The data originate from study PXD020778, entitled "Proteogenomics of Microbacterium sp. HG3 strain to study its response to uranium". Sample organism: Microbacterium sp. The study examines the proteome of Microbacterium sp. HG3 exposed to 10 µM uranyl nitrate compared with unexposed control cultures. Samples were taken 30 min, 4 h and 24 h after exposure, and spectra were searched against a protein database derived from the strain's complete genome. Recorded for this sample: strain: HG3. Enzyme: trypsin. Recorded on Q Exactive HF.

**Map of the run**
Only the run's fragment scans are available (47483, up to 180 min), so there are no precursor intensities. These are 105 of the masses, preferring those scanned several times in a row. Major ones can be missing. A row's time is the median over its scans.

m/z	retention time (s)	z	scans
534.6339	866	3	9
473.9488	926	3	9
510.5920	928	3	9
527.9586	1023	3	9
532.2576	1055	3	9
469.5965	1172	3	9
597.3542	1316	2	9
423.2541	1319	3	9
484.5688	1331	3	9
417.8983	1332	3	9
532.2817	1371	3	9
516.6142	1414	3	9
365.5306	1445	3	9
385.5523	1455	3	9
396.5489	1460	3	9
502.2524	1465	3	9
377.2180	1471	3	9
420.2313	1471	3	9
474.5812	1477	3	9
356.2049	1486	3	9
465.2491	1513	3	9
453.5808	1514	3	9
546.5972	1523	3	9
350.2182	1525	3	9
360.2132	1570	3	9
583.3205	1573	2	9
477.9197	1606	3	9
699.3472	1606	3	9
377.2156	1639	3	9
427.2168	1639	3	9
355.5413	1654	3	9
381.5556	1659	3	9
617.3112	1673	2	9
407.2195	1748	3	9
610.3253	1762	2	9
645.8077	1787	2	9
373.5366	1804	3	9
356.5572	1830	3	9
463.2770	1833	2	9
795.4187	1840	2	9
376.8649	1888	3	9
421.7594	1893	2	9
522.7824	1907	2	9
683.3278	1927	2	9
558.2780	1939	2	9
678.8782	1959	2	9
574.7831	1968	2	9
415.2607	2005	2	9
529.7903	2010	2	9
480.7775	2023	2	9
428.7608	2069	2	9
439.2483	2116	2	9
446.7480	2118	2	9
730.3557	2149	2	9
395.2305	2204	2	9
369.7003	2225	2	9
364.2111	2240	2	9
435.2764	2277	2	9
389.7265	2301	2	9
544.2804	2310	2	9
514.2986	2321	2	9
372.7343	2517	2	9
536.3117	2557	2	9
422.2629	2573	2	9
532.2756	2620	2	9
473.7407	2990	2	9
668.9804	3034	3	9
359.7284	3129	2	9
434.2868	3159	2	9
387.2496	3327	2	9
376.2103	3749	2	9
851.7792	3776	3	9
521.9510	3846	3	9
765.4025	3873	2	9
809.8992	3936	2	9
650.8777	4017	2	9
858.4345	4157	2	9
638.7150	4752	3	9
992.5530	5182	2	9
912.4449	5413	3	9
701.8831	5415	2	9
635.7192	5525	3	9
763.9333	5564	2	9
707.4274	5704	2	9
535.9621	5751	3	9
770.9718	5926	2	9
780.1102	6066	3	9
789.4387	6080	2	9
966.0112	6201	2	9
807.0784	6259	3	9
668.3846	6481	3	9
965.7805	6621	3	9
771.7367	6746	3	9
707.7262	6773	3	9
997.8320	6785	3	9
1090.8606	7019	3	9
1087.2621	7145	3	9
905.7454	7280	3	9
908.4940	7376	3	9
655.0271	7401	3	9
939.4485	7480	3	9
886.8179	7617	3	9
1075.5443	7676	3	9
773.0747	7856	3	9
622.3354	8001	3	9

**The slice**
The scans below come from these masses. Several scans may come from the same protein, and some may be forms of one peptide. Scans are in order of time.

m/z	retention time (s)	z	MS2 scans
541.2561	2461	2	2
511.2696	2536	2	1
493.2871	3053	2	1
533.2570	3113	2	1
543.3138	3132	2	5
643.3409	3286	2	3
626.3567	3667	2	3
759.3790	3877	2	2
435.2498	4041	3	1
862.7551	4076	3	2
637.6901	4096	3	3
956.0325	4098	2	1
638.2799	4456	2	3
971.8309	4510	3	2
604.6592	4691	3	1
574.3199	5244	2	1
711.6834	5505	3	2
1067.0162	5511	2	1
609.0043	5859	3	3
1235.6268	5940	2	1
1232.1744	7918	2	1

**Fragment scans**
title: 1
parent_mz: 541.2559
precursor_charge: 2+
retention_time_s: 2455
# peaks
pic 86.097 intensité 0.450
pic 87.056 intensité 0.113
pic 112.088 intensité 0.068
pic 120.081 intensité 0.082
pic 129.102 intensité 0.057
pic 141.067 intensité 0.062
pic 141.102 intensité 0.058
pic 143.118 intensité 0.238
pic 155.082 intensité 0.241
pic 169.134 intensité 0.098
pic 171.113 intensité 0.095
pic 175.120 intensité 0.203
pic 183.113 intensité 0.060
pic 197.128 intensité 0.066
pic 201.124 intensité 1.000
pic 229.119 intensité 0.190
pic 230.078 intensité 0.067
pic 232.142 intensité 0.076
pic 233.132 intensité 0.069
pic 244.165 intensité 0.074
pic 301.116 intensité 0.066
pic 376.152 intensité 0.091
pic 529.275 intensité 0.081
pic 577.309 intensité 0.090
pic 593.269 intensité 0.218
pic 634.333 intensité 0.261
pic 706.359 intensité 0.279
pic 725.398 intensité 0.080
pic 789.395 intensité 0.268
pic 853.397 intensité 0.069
Sequence: DIM[Oxidation]IDM[Oxidation]VGR 85%; DLM[Oxidation]LDM[Oxidation]VGR 10%
Fragment annotation for the leading candidate:
immonium L/I: 86.097
immonium R-NH3: 112.088
y1: 175.120
a2: 201.124
b2: 229.119
y2: 232.142
b3: 376.152
y5-CH4SO: 529.275
y5: 593.269
y6: 706.359
y7-CH4SO: 789.395
y7: 853.397

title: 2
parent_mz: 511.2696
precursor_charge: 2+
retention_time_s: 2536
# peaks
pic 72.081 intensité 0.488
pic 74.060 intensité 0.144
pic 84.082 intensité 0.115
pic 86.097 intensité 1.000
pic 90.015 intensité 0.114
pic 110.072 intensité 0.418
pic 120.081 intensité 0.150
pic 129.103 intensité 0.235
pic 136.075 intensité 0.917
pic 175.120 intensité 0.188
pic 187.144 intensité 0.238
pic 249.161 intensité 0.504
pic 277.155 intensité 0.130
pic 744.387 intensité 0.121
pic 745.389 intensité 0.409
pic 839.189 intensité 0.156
Sequence: not identified

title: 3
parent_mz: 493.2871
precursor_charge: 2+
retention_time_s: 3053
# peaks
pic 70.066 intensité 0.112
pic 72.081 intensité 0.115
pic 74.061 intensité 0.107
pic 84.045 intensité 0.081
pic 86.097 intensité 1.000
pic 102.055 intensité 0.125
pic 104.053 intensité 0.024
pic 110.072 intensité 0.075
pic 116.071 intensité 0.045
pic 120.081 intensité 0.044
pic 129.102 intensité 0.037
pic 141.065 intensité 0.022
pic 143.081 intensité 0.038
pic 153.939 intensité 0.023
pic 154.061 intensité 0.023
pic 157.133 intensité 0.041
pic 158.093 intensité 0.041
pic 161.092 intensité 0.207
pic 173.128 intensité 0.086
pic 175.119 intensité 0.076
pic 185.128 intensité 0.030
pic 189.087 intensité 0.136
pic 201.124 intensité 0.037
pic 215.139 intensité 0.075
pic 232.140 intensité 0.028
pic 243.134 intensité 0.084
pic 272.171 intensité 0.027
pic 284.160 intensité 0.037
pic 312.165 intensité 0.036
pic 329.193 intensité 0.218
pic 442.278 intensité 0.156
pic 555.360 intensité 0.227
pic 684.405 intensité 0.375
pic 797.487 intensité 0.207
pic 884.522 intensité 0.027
Sequence: TSIELLGPR 99%
Fragment annotation:
immonium P: 70.066
a1: 74.061
immonium E-H2O: 84.045
immonium L/I: 86.097
immonium E: 102.055
y1-NH3: 158.093
a2: 161.092
int(SI-CO): 173.128
y1: 175.119
b2: 189.087
int(SI): 201.124
int(IE-CO): 215.139
int(IE): 243.134
y2: 272.171
b3-H2O: 284.160
y3-NH3: 312.165
y3: 329.193
y4: 442.278
y5: 555.360
y6: 684.405
y7: 797.487
y8: 884.522

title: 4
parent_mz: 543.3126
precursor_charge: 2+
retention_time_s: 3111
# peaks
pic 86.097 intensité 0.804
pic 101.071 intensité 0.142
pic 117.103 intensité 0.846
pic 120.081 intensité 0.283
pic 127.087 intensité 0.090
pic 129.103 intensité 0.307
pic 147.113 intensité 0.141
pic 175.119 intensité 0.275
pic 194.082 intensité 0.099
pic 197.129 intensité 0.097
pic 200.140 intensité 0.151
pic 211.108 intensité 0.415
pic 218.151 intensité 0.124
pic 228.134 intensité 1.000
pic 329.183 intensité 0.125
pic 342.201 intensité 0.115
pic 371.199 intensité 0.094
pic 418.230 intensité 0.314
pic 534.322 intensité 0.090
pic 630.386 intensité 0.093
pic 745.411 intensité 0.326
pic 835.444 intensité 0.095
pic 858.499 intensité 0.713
Sequence: VQLDLVAEAK 99%
Source protein: Glutamine-hydrolyzing GMP synthase (guaA, A0ACD4B9A3, Microbacterium maritypicum)
Fragment annotation:
immonium L/I: 86.097
immonium Q: 101.071
y1-H2O: 129.103
y1: 147.113
a2: 200.140
b2-NH3: 211.108
y2: 218.151
b2: 228.134
y3-H2O: 329.183
int(LDL): 342.201
y4: 418.230
y6: 630.386
y7: 745.411
y8: 858.499

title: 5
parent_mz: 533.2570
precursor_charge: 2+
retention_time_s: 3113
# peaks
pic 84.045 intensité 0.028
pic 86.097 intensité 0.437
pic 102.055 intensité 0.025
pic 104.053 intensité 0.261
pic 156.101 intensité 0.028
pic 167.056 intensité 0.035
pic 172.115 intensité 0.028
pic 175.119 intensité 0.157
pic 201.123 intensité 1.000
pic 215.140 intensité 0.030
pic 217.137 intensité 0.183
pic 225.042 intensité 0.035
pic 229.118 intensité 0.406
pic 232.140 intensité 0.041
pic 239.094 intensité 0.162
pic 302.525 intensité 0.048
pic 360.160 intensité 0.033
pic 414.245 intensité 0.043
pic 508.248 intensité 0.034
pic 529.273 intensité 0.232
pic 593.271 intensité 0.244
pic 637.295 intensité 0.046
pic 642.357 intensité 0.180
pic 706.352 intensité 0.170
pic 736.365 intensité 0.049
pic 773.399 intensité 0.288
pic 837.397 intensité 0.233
Compared with scan 1, this peptide measures about 16.00 Da lighter. Shared peaks include scan 1's b2, y1, y2, y5 and y6. Shifted by that mass: scan 1's b3 to 360.160, y7 to 837.397.
Sequence: DIMIDM[Oxidation]VGR 85%; DLMLDM[Oxidation]VGR 10%
Fragment annotation for the leading candidate:
immonium L/I: 86.097
immonium M: 104.053
y1: 175.119
a2: 201.123
b2: 229.118
y2: 232.140
b3: 360.160
y4-CH4SO: 414.245
y5-CH4SO: 529.273
y5: 593.271
y6-CH4SO: 642.357
y6: 706.352
y7-CH4SO: 773.399
y7: 837.397

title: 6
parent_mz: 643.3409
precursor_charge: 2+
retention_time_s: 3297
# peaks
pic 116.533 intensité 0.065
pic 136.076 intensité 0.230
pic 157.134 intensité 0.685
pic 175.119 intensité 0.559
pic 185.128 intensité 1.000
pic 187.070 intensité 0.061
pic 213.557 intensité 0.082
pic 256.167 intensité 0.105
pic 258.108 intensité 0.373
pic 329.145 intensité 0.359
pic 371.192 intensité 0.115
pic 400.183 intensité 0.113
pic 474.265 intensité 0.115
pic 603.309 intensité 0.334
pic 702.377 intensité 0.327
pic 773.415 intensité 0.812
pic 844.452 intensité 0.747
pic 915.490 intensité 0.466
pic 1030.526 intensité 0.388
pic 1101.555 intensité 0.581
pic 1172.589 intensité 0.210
Sequence: IAADAAAVEALDR 99%
Fragment annotation:
a2: 157.134
y1: 175.119
b2: 185.128
int(AD): 187.070
b3: 256.167
int(AAD): 258.108
int(AADA): 329.145
b4: 371.192
y4: 474.265
y5: 603.309
y6: 702.377
y7: 773.415
y8: 844.452
y9: 915.490
y10: 1030.526
y11: 1101.555
y12: 1172.589

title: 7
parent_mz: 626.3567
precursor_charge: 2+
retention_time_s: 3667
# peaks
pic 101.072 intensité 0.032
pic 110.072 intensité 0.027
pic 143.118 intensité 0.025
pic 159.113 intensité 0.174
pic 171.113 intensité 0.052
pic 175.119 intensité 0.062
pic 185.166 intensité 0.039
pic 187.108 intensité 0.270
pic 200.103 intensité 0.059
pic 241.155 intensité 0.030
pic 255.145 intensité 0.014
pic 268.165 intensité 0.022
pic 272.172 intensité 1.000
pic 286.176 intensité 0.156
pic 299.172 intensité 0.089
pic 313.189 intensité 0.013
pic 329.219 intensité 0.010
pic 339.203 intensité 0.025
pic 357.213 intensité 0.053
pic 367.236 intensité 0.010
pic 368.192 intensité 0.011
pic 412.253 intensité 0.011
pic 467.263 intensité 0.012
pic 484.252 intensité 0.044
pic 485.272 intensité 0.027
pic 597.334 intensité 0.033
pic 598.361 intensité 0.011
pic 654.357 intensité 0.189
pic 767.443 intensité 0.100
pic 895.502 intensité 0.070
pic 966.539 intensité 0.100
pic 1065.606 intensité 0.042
Sequence: SVVAQIGLPDPR 99%
Fragment annotation:
immonium Q: 101.072
int(VA-CO): 143.118
a2: 159.113
int(VA): 171.113
y1: 175.119
b2: 187.108
int(AQ): 200.103
y2-NH3: 255.145
b3-H2O: 268.165
y2: 272.172
b3: 286.176
int(VAQ): 299.172
int(AQI): 313.189
a4: 329.219
b4-H2O: 339.203
b4: 357.213
int(VAQI): 412.253
b5-H2O: 467.263
y4: 484.252
b5: 485.272
y5: 597.334
b6: 598.361
y6: 654.357
y7: 767.443
y8: 895.502
y9: 966.539
y10: 1065.606

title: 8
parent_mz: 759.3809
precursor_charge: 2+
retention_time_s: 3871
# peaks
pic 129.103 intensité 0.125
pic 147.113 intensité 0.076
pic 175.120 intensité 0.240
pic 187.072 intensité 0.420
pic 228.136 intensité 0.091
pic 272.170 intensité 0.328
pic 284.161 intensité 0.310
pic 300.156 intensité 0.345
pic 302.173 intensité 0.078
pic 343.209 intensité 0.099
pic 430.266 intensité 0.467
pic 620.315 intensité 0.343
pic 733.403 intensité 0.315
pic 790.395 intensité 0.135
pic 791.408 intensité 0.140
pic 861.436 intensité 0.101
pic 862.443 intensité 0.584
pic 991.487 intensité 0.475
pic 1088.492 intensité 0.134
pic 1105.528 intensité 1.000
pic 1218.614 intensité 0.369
Sequence: EGILNEELYNAPR 99%
Fragment annotation:
y1: 175.120
b2: 187.072
int(LN): 228.136
y2: 272.170
b3: 300.156
y3: 343.209
y5: 620.315
y6: 733.403
y7: 862.443
y8: 991.487
y9-NH3: 1088.492
y9: 1105.528
y10: 1218.614
Likely co-fragmented peptide: STLVAALAGSTDPSVK, 2+, precursor 758.92. Ions: y1 147.113, b3 302.173, y4 430.266, y8 790.395, y9 861.436

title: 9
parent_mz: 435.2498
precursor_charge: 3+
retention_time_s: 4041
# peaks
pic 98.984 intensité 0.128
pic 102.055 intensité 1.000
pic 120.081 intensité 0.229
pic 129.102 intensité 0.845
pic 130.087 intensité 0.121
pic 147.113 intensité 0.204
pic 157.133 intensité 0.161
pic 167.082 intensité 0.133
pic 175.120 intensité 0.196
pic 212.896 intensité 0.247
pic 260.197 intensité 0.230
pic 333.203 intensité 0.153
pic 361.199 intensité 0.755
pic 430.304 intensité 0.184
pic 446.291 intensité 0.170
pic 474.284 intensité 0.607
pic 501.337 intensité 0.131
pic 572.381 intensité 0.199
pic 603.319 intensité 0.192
Sequence: RGFIEEAAGILK 99%
Source protein: Chromosome segregation protein SMC (smc, A0ACD4B1L5, Microbacterium maritypicum)
Fragment annotation:
immonium E: 102.055
immonium F: 120.081
y1-H2O: 129.102
y1-NH3: 130.087
y1: 147.113
y2: 260.197
a3: 333.203
b3: 361.199
y4: 430.304
a4: 446.291
b4: 474.284
y5: 501.337
y6: 572.381
b5: 603.319

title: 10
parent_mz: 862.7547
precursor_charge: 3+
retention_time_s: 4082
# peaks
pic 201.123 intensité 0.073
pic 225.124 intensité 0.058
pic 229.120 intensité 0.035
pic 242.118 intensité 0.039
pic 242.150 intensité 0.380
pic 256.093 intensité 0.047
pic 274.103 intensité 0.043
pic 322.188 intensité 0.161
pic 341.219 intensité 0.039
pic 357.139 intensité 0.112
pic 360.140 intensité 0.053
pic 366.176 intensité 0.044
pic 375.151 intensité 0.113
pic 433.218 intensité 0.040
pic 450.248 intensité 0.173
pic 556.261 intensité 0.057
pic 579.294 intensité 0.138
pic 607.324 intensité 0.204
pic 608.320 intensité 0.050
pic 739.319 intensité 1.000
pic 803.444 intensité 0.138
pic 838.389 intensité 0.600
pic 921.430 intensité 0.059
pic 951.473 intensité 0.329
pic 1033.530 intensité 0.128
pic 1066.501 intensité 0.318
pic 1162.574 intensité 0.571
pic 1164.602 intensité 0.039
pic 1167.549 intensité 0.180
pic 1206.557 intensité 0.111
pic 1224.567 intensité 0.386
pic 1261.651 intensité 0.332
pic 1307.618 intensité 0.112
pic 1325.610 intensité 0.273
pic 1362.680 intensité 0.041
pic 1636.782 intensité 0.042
Sequence: LQVEHPVTEEVTGTDLVC[Carbamidomethyl]EQFR 99%
Fragment annotation:
int(VT): 201.123
b2-NH3: 225.124
int(VE): 229.120
b2: 242.150
int(GTD-H2O): 256.093
int(GTD): 274.103
y2: 322.188
b3: 341.219
int(TEE): 360.140
int(VEH): 366.176
int(TGTD): 375.151
y3-NH3: 433.218
y3: 450.248
int(PVTEE): 556.261
y4: 579.294
b5: 607.324
y5: 739.319
b7: 803.444
y6: 838.389
y7: 951.473
b9: 1033.530
y8: 1066.501
b10: 1162.574
y9: 1167.549
y10: 1224.567
b11: 1261.651
y11-H2O: 1307.618
y11: 1325.610
b12: 1362.680

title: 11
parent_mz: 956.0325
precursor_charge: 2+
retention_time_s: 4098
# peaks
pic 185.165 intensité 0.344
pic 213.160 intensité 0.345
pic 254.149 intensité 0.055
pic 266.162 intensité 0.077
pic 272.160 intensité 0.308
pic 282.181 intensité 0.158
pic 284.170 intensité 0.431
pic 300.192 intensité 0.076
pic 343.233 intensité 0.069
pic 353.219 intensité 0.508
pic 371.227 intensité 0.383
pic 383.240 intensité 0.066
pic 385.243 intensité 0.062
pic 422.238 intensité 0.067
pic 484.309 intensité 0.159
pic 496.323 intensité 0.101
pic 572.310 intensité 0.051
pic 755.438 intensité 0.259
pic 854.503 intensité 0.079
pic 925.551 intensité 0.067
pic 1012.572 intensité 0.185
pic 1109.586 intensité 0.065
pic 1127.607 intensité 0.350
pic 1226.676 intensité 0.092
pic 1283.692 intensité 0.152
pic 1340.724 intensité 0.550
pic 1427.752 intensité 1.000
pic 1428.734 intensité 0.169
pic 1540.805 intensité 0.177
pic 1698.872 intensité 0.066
Sequence: VISALSGGVDSAVSTALVHK 99%
Source protein: Glutamine-hydrolyzing GMP synthase (guaA, A0ACD4B9A3, Microbacterium maritypicum)
Fragment annotation:
a2: 185.165
b2: 213.160
int(ISA-H2O): 254.149
y2-H2O: 266.162
int(ISA): 272.160
b3-H2O: 282.181
y2: 284.170
b3: 300.192
a4: 343.233
b4-H2O: 353.219
b4: 371.227
y3: 383.240
int(ISAL): 385.243
b5: 484.309
y4: 496.323
y7: 755.438
y8: 854.503
y9: 925.551
y10: 1012.572
y11-H2O: 1109.586
y11: 1127.607
y12: 1226.676
y13: 1283.692
y14: 1340.724
y15: 1427.752
y16: 1540.805
y18: 1698.872

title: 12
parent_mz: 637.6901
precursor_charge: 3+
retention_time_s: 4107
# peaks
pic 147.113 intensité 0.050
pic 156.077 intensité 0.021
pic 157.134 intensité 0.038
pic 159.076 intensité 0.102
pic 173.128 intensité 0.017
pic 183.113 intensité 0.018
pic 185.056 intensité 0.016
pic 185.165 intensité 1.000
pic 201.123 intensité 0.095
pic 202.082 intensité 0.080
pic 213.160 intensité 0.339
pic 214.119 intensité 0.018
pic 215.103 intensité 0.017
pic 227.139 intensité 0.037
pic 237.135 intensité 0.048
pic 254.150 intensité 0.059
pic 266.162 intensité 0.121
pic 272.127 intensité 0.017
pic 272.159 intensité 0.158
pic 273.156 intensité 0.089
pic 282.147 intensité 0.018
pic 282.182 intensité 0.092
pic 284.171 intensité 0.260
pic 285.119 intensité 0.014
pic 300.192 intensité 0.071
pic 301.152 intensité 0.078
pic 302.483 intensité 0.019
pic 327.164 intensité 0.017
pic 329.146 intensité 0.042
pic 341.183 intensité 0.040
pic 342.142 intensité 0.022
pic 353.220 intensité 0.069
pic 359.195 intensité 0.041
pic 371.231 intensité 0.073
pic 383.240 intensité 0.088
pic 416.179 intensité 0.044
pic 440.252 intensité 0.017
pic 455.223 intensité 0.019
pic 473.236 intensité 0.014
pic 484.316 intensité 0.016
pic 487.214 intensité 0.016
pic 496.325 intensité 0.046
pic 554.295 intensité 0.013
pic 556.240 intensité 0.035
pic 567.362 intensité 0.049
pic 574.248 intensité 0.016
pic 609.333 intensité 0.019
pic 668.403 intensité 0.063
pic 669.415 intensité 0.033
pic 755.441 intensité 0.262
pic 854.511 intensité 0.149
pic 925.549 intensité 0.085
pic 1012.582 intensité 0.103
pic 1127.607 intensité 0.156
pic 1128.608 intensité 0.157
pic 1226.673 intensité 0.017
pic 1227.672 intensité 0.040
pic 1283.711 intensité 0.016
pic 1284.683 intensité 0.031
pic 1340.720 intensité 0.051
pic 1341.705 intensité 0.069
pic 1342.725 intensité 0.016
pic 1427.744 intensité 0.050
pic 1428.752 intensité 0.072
The same neutral mass as scan 11, at another charge and at about the same time. Recurring here: that scan's y8, y9, y10, y11, y12, y13, y14 and y15.
Sequence: VISALSGGVDSAVSTALVHK 99%
Source protein: Glutamine-hydrolyzing GMP synthase (guaA, A0ACD4B9A3, Microbacterium maritypicum)
Fragment annotation:
y1: 147.113
int(SA): 159.076
int(IS-CO): 173.128
int(IS-H2O): 183.113
a2: 185.165
int(IS): 201.123
int(SGG): 202.082
b2: 213.160
int(GGV): 214.119
int(VD): 215.103
int(VH): 237.135
int(ISA-H2O): 254.150
y2-H2O: 266.162
int(GVD): 272.127
int(ISA): 272.159
b3-H2O: 282.182
y2: 284.171
b3: 300.192
int(SGGV): 301.152
int(GGVD): 329.146
b4-H2O: 353.220
int(SALS): 359.195
b4: 371.231
y3: 383.240
b5: 484.316
y4: 496.325
y5: 567.362
y6: 668.403
y7: 755.441
y8: 854.511
y9: 925.549
y10: 1012.582
y11: 1127.607
y11 13C: 1128.608
y12: 1226.673
y13: 1283.711
y14: 1340.720
y15: 1427.744
y15 13C: 1428.752

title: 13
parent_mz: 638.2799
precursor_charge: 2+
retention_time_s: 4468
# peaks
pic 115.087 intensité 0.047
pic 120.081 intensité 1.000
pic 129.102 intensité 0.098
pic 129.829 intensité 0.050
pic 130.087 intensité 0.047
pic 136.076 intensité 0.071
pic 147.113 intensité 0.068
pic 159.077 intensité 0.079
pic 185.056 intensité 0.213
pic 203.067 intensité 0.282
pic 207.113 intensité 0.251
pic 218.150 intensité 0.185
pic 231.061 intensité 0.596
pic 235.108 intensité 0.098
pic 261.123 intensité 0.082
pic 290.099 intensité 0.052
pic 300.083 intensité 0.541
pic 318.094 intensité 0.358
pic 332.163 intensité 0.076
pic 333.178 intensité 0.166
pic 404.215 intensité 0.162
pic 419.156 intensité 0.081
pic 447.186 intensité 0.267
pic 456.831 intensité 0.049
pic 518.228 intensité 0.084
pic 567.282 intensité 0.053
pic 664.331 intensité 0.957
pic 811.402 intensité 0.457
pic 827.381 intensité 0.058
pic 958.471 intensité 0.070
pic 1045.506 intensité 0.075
Sequence: DDSFFPYADAK 99%
Source protein: SDR family oxidoreductase (NMQ05_07750, A0ACD4BAB1, Microbacterium maritypicum)
Fragment annotation:
immonium F: 120.081
y1-H2O: 129.102
y1-NH3: 130.087
immonium Y: 136.076
y1: 147.113
a2: 203.067
int(SF-CO): 207.113
y2: 218.150
b2: 231.061
int(SF): 235.108
int(PY): 261.123
a3: 290.099
b3-H2O: 300.083
b3: 318.094
int(PYA): 332.163
y3: 333.178
y4: 404.215
int(PYAD): 447.186
int(PYADA): 518.228
y5: 567.282
y6: 664.331
y7: 811.402
y8: 958.471
y9: 1045.506

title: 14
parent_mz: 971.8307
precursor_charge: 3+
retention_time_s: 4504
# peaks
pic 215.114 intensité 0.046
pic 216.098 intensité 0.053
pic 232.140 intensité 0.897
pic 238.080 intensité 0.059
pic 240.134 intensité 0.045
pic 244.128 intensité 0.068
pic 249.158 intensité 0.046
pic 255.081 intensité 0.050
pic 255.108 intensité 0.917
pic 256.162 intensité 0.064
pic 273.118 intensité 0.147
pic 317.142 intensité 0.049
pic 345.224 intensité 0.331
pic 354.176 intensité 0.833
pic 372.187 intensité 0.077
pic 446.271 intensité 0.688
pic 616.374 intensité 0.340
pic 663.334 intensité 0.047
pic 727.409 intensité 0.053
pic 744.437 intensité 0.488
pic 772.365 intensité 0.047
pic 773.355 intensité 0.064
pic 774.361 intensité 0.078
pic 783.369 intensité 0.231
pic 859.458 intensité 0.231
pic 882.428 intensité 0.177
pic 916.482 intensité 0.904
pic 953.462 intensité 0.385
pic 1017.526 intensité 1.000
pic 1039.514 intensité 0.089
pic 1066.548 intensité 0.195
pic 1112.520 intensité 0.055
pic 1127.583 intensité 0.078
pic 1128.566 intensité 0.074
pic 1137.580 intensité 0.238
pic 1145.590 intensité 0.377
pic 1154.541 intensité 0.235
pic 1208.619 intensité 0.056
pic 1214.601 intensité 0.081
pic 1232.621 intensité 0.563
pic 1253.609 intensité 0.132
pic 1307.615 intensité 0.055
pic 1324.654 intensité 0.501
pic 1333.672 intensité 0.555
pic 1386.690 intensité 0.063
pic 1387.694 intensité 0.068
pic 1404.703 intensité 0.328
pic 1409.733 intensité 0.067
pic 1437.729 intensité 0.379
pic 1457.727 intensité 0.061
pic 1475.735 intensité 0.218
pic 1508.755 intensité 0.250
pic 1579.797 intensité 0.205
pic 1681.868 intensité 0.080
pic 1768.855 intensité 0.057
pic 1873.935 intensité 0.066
Sequence: no peptide assigned
Part of the spectrum fits: NASVPADRIDDVAIAATSQTGDQGLTLGR, 3+, precursor 971.50. Ions: y2 232.140, b3 273.118, y3 345.224, b4 372.187, y4 446.271, y6 616.374, y7 744.437, y8 859.458, y9 916.482, y10 1017.526, b10 1039.514, y11 1145.590, b11 1154.541, y12 1232.621, b12 1253.609, b13 1324.654, y13 1333.672, y14 1404.703, b14 1437.729, y15 1475.735, b16 1579.797

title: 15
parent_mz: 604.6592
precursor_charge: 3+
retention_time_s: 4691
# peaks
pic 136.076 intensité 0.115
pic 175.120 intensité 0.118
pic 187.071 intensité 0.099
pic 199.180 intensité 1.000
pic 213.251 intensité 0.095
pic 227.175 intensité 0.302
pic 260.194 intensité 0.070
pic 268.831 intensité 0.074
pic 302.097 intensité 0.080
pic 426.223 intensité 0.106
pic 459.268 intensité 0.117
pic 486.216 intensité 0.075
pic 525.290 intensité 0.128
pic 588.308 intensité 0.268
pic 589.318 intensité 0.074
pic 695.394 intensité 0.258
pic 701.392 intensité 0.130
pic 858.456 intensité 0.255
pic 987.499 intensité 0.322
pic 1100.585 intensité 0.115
Sequence: LIADGELLEYAVVHNR 99%
Fragment annotation:
immonium Y: 136.076
y1: 175.120
int(AD): 187.071
a2: 199.180
b2: 227.175
int(DGE): 302.097
y3: 426.223
y4: 525.290
y6: 695.394
y7: 858.456
y8: 987.499
y9: 1100.585

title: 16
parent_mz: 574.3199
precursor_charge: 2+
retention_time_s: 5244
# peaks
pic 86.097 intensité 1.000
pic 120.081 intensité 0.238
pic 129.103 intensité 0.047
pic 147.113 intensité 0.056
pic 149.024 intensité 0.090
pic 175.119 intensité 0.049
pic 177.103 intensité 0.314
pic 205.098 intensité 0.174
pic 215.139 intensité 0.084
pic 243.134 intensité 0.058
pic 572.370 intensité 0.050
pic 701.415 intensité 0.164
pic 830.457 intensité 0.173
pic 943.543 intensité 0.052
Compared with scan 9, the neutral mass is about 156.10 Da lighter. The peaks in common include scan 9's y1 and y6. Shifted by that mass: that scan's b3 to 205.098 (b2 here).
Sequence: GFIEEAAGILK 99%
Source protein: Chromosome segregation protein SMC (smc, A0ACD4B1L5, Microbacterium maritypicum)
Fragment annotation:
immonium L/I: 86.097
immonium F: 120.081
y1-H2O: 129.103
y1: 147.113
a2: 177.103
b2: 205.098
int(IE-CO): 215.139
int(IE): 243.134
y6: 572.370
y7: 701.415
y8: 830.457
y9: 943.543

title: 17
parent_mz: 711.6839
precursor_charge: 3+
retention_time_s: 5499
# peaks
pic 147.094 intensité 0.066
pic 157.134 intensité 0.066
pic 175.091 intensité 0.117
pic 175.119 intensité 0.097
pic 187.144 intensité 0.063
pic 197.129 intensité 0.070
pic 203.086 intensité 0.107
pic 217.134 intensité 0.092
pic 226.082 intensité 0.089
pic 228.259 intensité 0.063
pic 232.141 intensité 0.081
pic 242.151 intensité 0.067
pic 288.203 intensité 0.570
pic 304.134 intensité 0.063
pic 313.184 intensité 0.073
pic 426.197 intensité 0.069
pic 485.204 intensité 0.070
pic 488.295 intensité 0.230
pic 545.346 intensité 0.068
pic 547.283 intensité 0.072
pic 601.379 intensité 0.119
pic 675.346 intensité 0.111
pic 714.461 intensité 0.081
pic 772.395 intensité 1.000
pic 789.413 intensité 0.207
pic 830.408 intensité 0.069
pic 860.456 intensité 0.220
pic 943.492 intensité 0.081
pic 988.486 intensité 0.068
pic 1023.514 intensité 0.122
Sequence: MATGEVLGALAMTDPGAGSDLR 90%
Source protein: Acyl-CoA dehydrogenase family protein (PWF71_02580, A0AAJ6APV2, Microbacterium maritypicum)
Fragment annotation:
a2: 175.091
y1: 175.119
b2: 203.086
int(LGA): 242.151
y2: 288.203
b3: 304.134
y5: 547.283
y7: 675.346
y8: 772.395
b9: 830.408
b10: 943.492

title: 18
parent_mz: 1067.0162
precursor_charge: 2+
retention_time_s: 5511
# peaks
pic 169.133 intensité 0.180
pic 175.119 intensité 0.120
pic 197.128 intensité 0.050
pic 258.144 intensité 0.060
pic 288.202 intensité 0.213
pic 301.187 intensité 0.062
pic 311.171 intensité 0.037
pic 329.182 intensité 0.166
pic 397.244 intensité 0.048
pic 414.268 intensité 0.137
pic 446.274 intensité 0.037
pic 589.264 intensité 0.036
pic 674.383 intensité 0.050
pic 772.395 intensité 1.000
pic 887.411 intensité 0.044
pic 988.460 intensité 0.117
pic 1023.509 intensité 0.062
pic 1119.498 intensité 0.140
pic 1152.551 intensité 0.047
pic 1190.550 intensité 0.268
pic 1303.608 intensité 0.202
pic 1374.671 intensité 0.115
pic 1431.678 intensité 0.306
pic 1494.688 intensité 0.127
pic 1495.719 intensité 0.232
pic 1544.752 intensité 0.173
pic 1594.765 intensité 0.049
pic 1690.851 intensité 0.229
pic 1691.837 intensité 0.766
Same neutral mass as scan 17, at another charge and at about the same time. The peaks in common include scan 17's y1, y2 and y8.
Sequence: MATGEVLGALAMTDPGAGSDLR 99%
Source protein: Acyl-CoA dehydrogenase family protein (PWF71_02580, A0AAJ6APV2, Microbacterium maritypicum)
Fragment annotation:
y1: 175.119
y2: 288.202
b6: 589.264
y8: 772.395
y9: 887.411
y10: 988.460
y11: 1119.498
y12: 1190.550
y13: 1303.608
y14: 1374.671
y15: 1431.678
y16: 1544.752
Likely co-fragmented peptide: LASGLPVGGDLEYADEVTLGR, 2+, precursor 1066.55. Ions: b4 329.182, y6 674.383, y9 1023.509, y10 1152.551, y14 1494.688

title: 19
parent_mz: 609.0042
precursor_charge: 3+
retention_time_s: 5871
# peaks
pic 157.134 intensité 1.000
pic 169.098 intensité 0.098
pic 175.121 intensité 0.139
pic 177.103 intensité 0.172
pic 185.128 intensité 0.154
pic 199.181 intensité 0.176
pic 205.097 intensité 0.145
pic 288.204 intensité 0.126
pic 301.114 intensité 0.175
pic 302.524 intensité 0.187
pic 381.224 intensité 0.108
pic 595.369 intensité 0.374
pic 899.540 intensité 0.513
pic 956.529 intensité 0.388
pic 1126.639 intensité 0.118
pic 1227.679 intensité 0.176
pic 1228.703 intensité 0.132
Sequence: AIGDQLTAVFVDHGLLR 90%
Source protein: Glutamine-hydrolyzing GMP synthase (guaA, A0ACD4B9A3, Microbacterium maritypicum)
Fragment annotation:
a2: 157.134
y1: 175.121
b2: 185.128
y2: 288.204
int(GDQ): 301.114
y5: 595.369
y8: 956.529
y10: 1126.639
y11: 1227.679

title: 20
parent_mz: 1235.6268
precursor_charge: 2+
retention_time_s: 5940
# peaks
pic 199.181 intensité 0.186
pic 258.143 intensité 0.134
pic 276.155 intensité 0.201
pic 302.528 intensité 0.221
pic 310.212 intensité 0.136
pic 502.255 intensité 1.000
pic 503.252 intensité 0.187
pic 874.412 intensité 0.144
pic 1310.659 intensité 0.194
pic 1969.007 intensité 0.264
Sequence: LITVDAADTFLGHLEGVTDPEEK 60%; other 40%
Source protein: Glutamine-hydrolyzing GMP synthase (guaA, A0ACD4B9A3, Microbacterium maritypicum), if the peptide is right
Fragment annotation:
a2: 199.181
y2-H2O: 258.143
y2: 276.155
b3-H2O: 310.212
y4: 502.255
y8: 874.412
b19: 1969.007

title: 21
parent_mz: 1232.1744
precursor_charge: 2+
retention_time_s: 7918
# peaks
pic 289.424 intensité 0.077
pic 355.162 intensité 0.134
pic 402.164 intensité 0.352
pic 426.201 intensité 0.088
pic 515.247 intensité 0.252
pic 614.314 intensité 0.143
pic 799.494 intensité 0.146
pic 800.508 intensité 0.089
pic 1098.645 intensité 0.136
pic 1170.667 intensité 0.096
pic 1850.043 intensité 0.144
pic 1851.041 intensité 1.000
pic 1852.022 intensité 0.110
Sequence: DASGALVPAADALAAAGIEPLTLVEK 60%; other 40%
Fragment annotation:
int(PAAD): 355.162
b5: 402.164
int(PAADA): 426.201
b6: 515.247
b7: 614.314
y7: 799.494
y10: 1098.645
y19: 1850.043

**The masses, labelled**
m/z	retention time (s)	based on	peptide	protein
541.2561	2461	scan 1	DIM[Oxidation]IDM[Oxidation]VGR	-
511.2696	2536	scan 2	unknown	-
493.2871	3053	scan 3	TSIELLGPR	-
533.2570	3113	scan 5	DIMIDM[Oxidation]VGR	-
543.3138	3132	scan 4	VQLDLVAEAK	guaA
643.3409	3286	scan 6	IAADAAAVEALDR	-
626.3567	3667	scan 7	SVVAQIGLPDPR	-
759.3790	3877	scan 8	EGILNEELYNAPR	-
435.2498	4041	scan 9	RGFIEEAAGILK	smc
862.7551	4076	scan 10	LQVEHPVTEEVTGTDLVC[Carbamidomethyl]EQFR	-
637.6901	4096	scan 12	VISALSGGVDSAVSTALVHK	guaA
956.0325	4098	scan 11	VISALSGGVDSAVSTALVHK	guaA
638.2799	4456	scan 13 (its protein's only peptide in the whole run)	DDSFFPYADAK	SDR family oxidoreductase (A0ACD4BAB1) (rests on one peptide)
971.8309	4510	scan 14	unknown	-
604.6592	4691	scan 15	LIADGELLEYAVVHNR	-
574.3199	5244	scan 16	GFIEEAAGILK	smc
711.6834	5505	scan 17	MATGEVLGALAMTDPGAGSDLR	Acyl-CoA dehydrogenase family protein (A0AAJ6APV2)
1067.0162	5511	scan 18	MATGEVLGALAMTDPGAGSDLR	Acyl-CoA dehydrogenase family protein (A0AAJ6APV2)
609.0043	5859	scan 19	AIGDQLTAVFVDHGLLR	guaA
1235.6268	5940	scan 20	LITVDAADTFLGHLEGVTDPEEK (uncertain)	guaA, if the peptide is right
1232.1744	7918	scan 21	DASGALVPAADALAAAGIEPLTLVEK (uncertain)	-

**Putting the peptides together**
- Scans 4, 11, 12 and 19: 3 peptides of Glutamine-hydrolyzing GMP synthase (guaA, A0ACD4B9A3, Microbacterium maritypicum). These scans cover residues 225-261 and 317-326 of its 528 residues. Scan 20 may belong here too.
- Scans 9 and 16: 2 peptides of Chromosome segregation protein SMC (smc, A0ACD4B1L5, Microbacterium maritypicum). These scans cover residues 158-169 of its 1182 residues.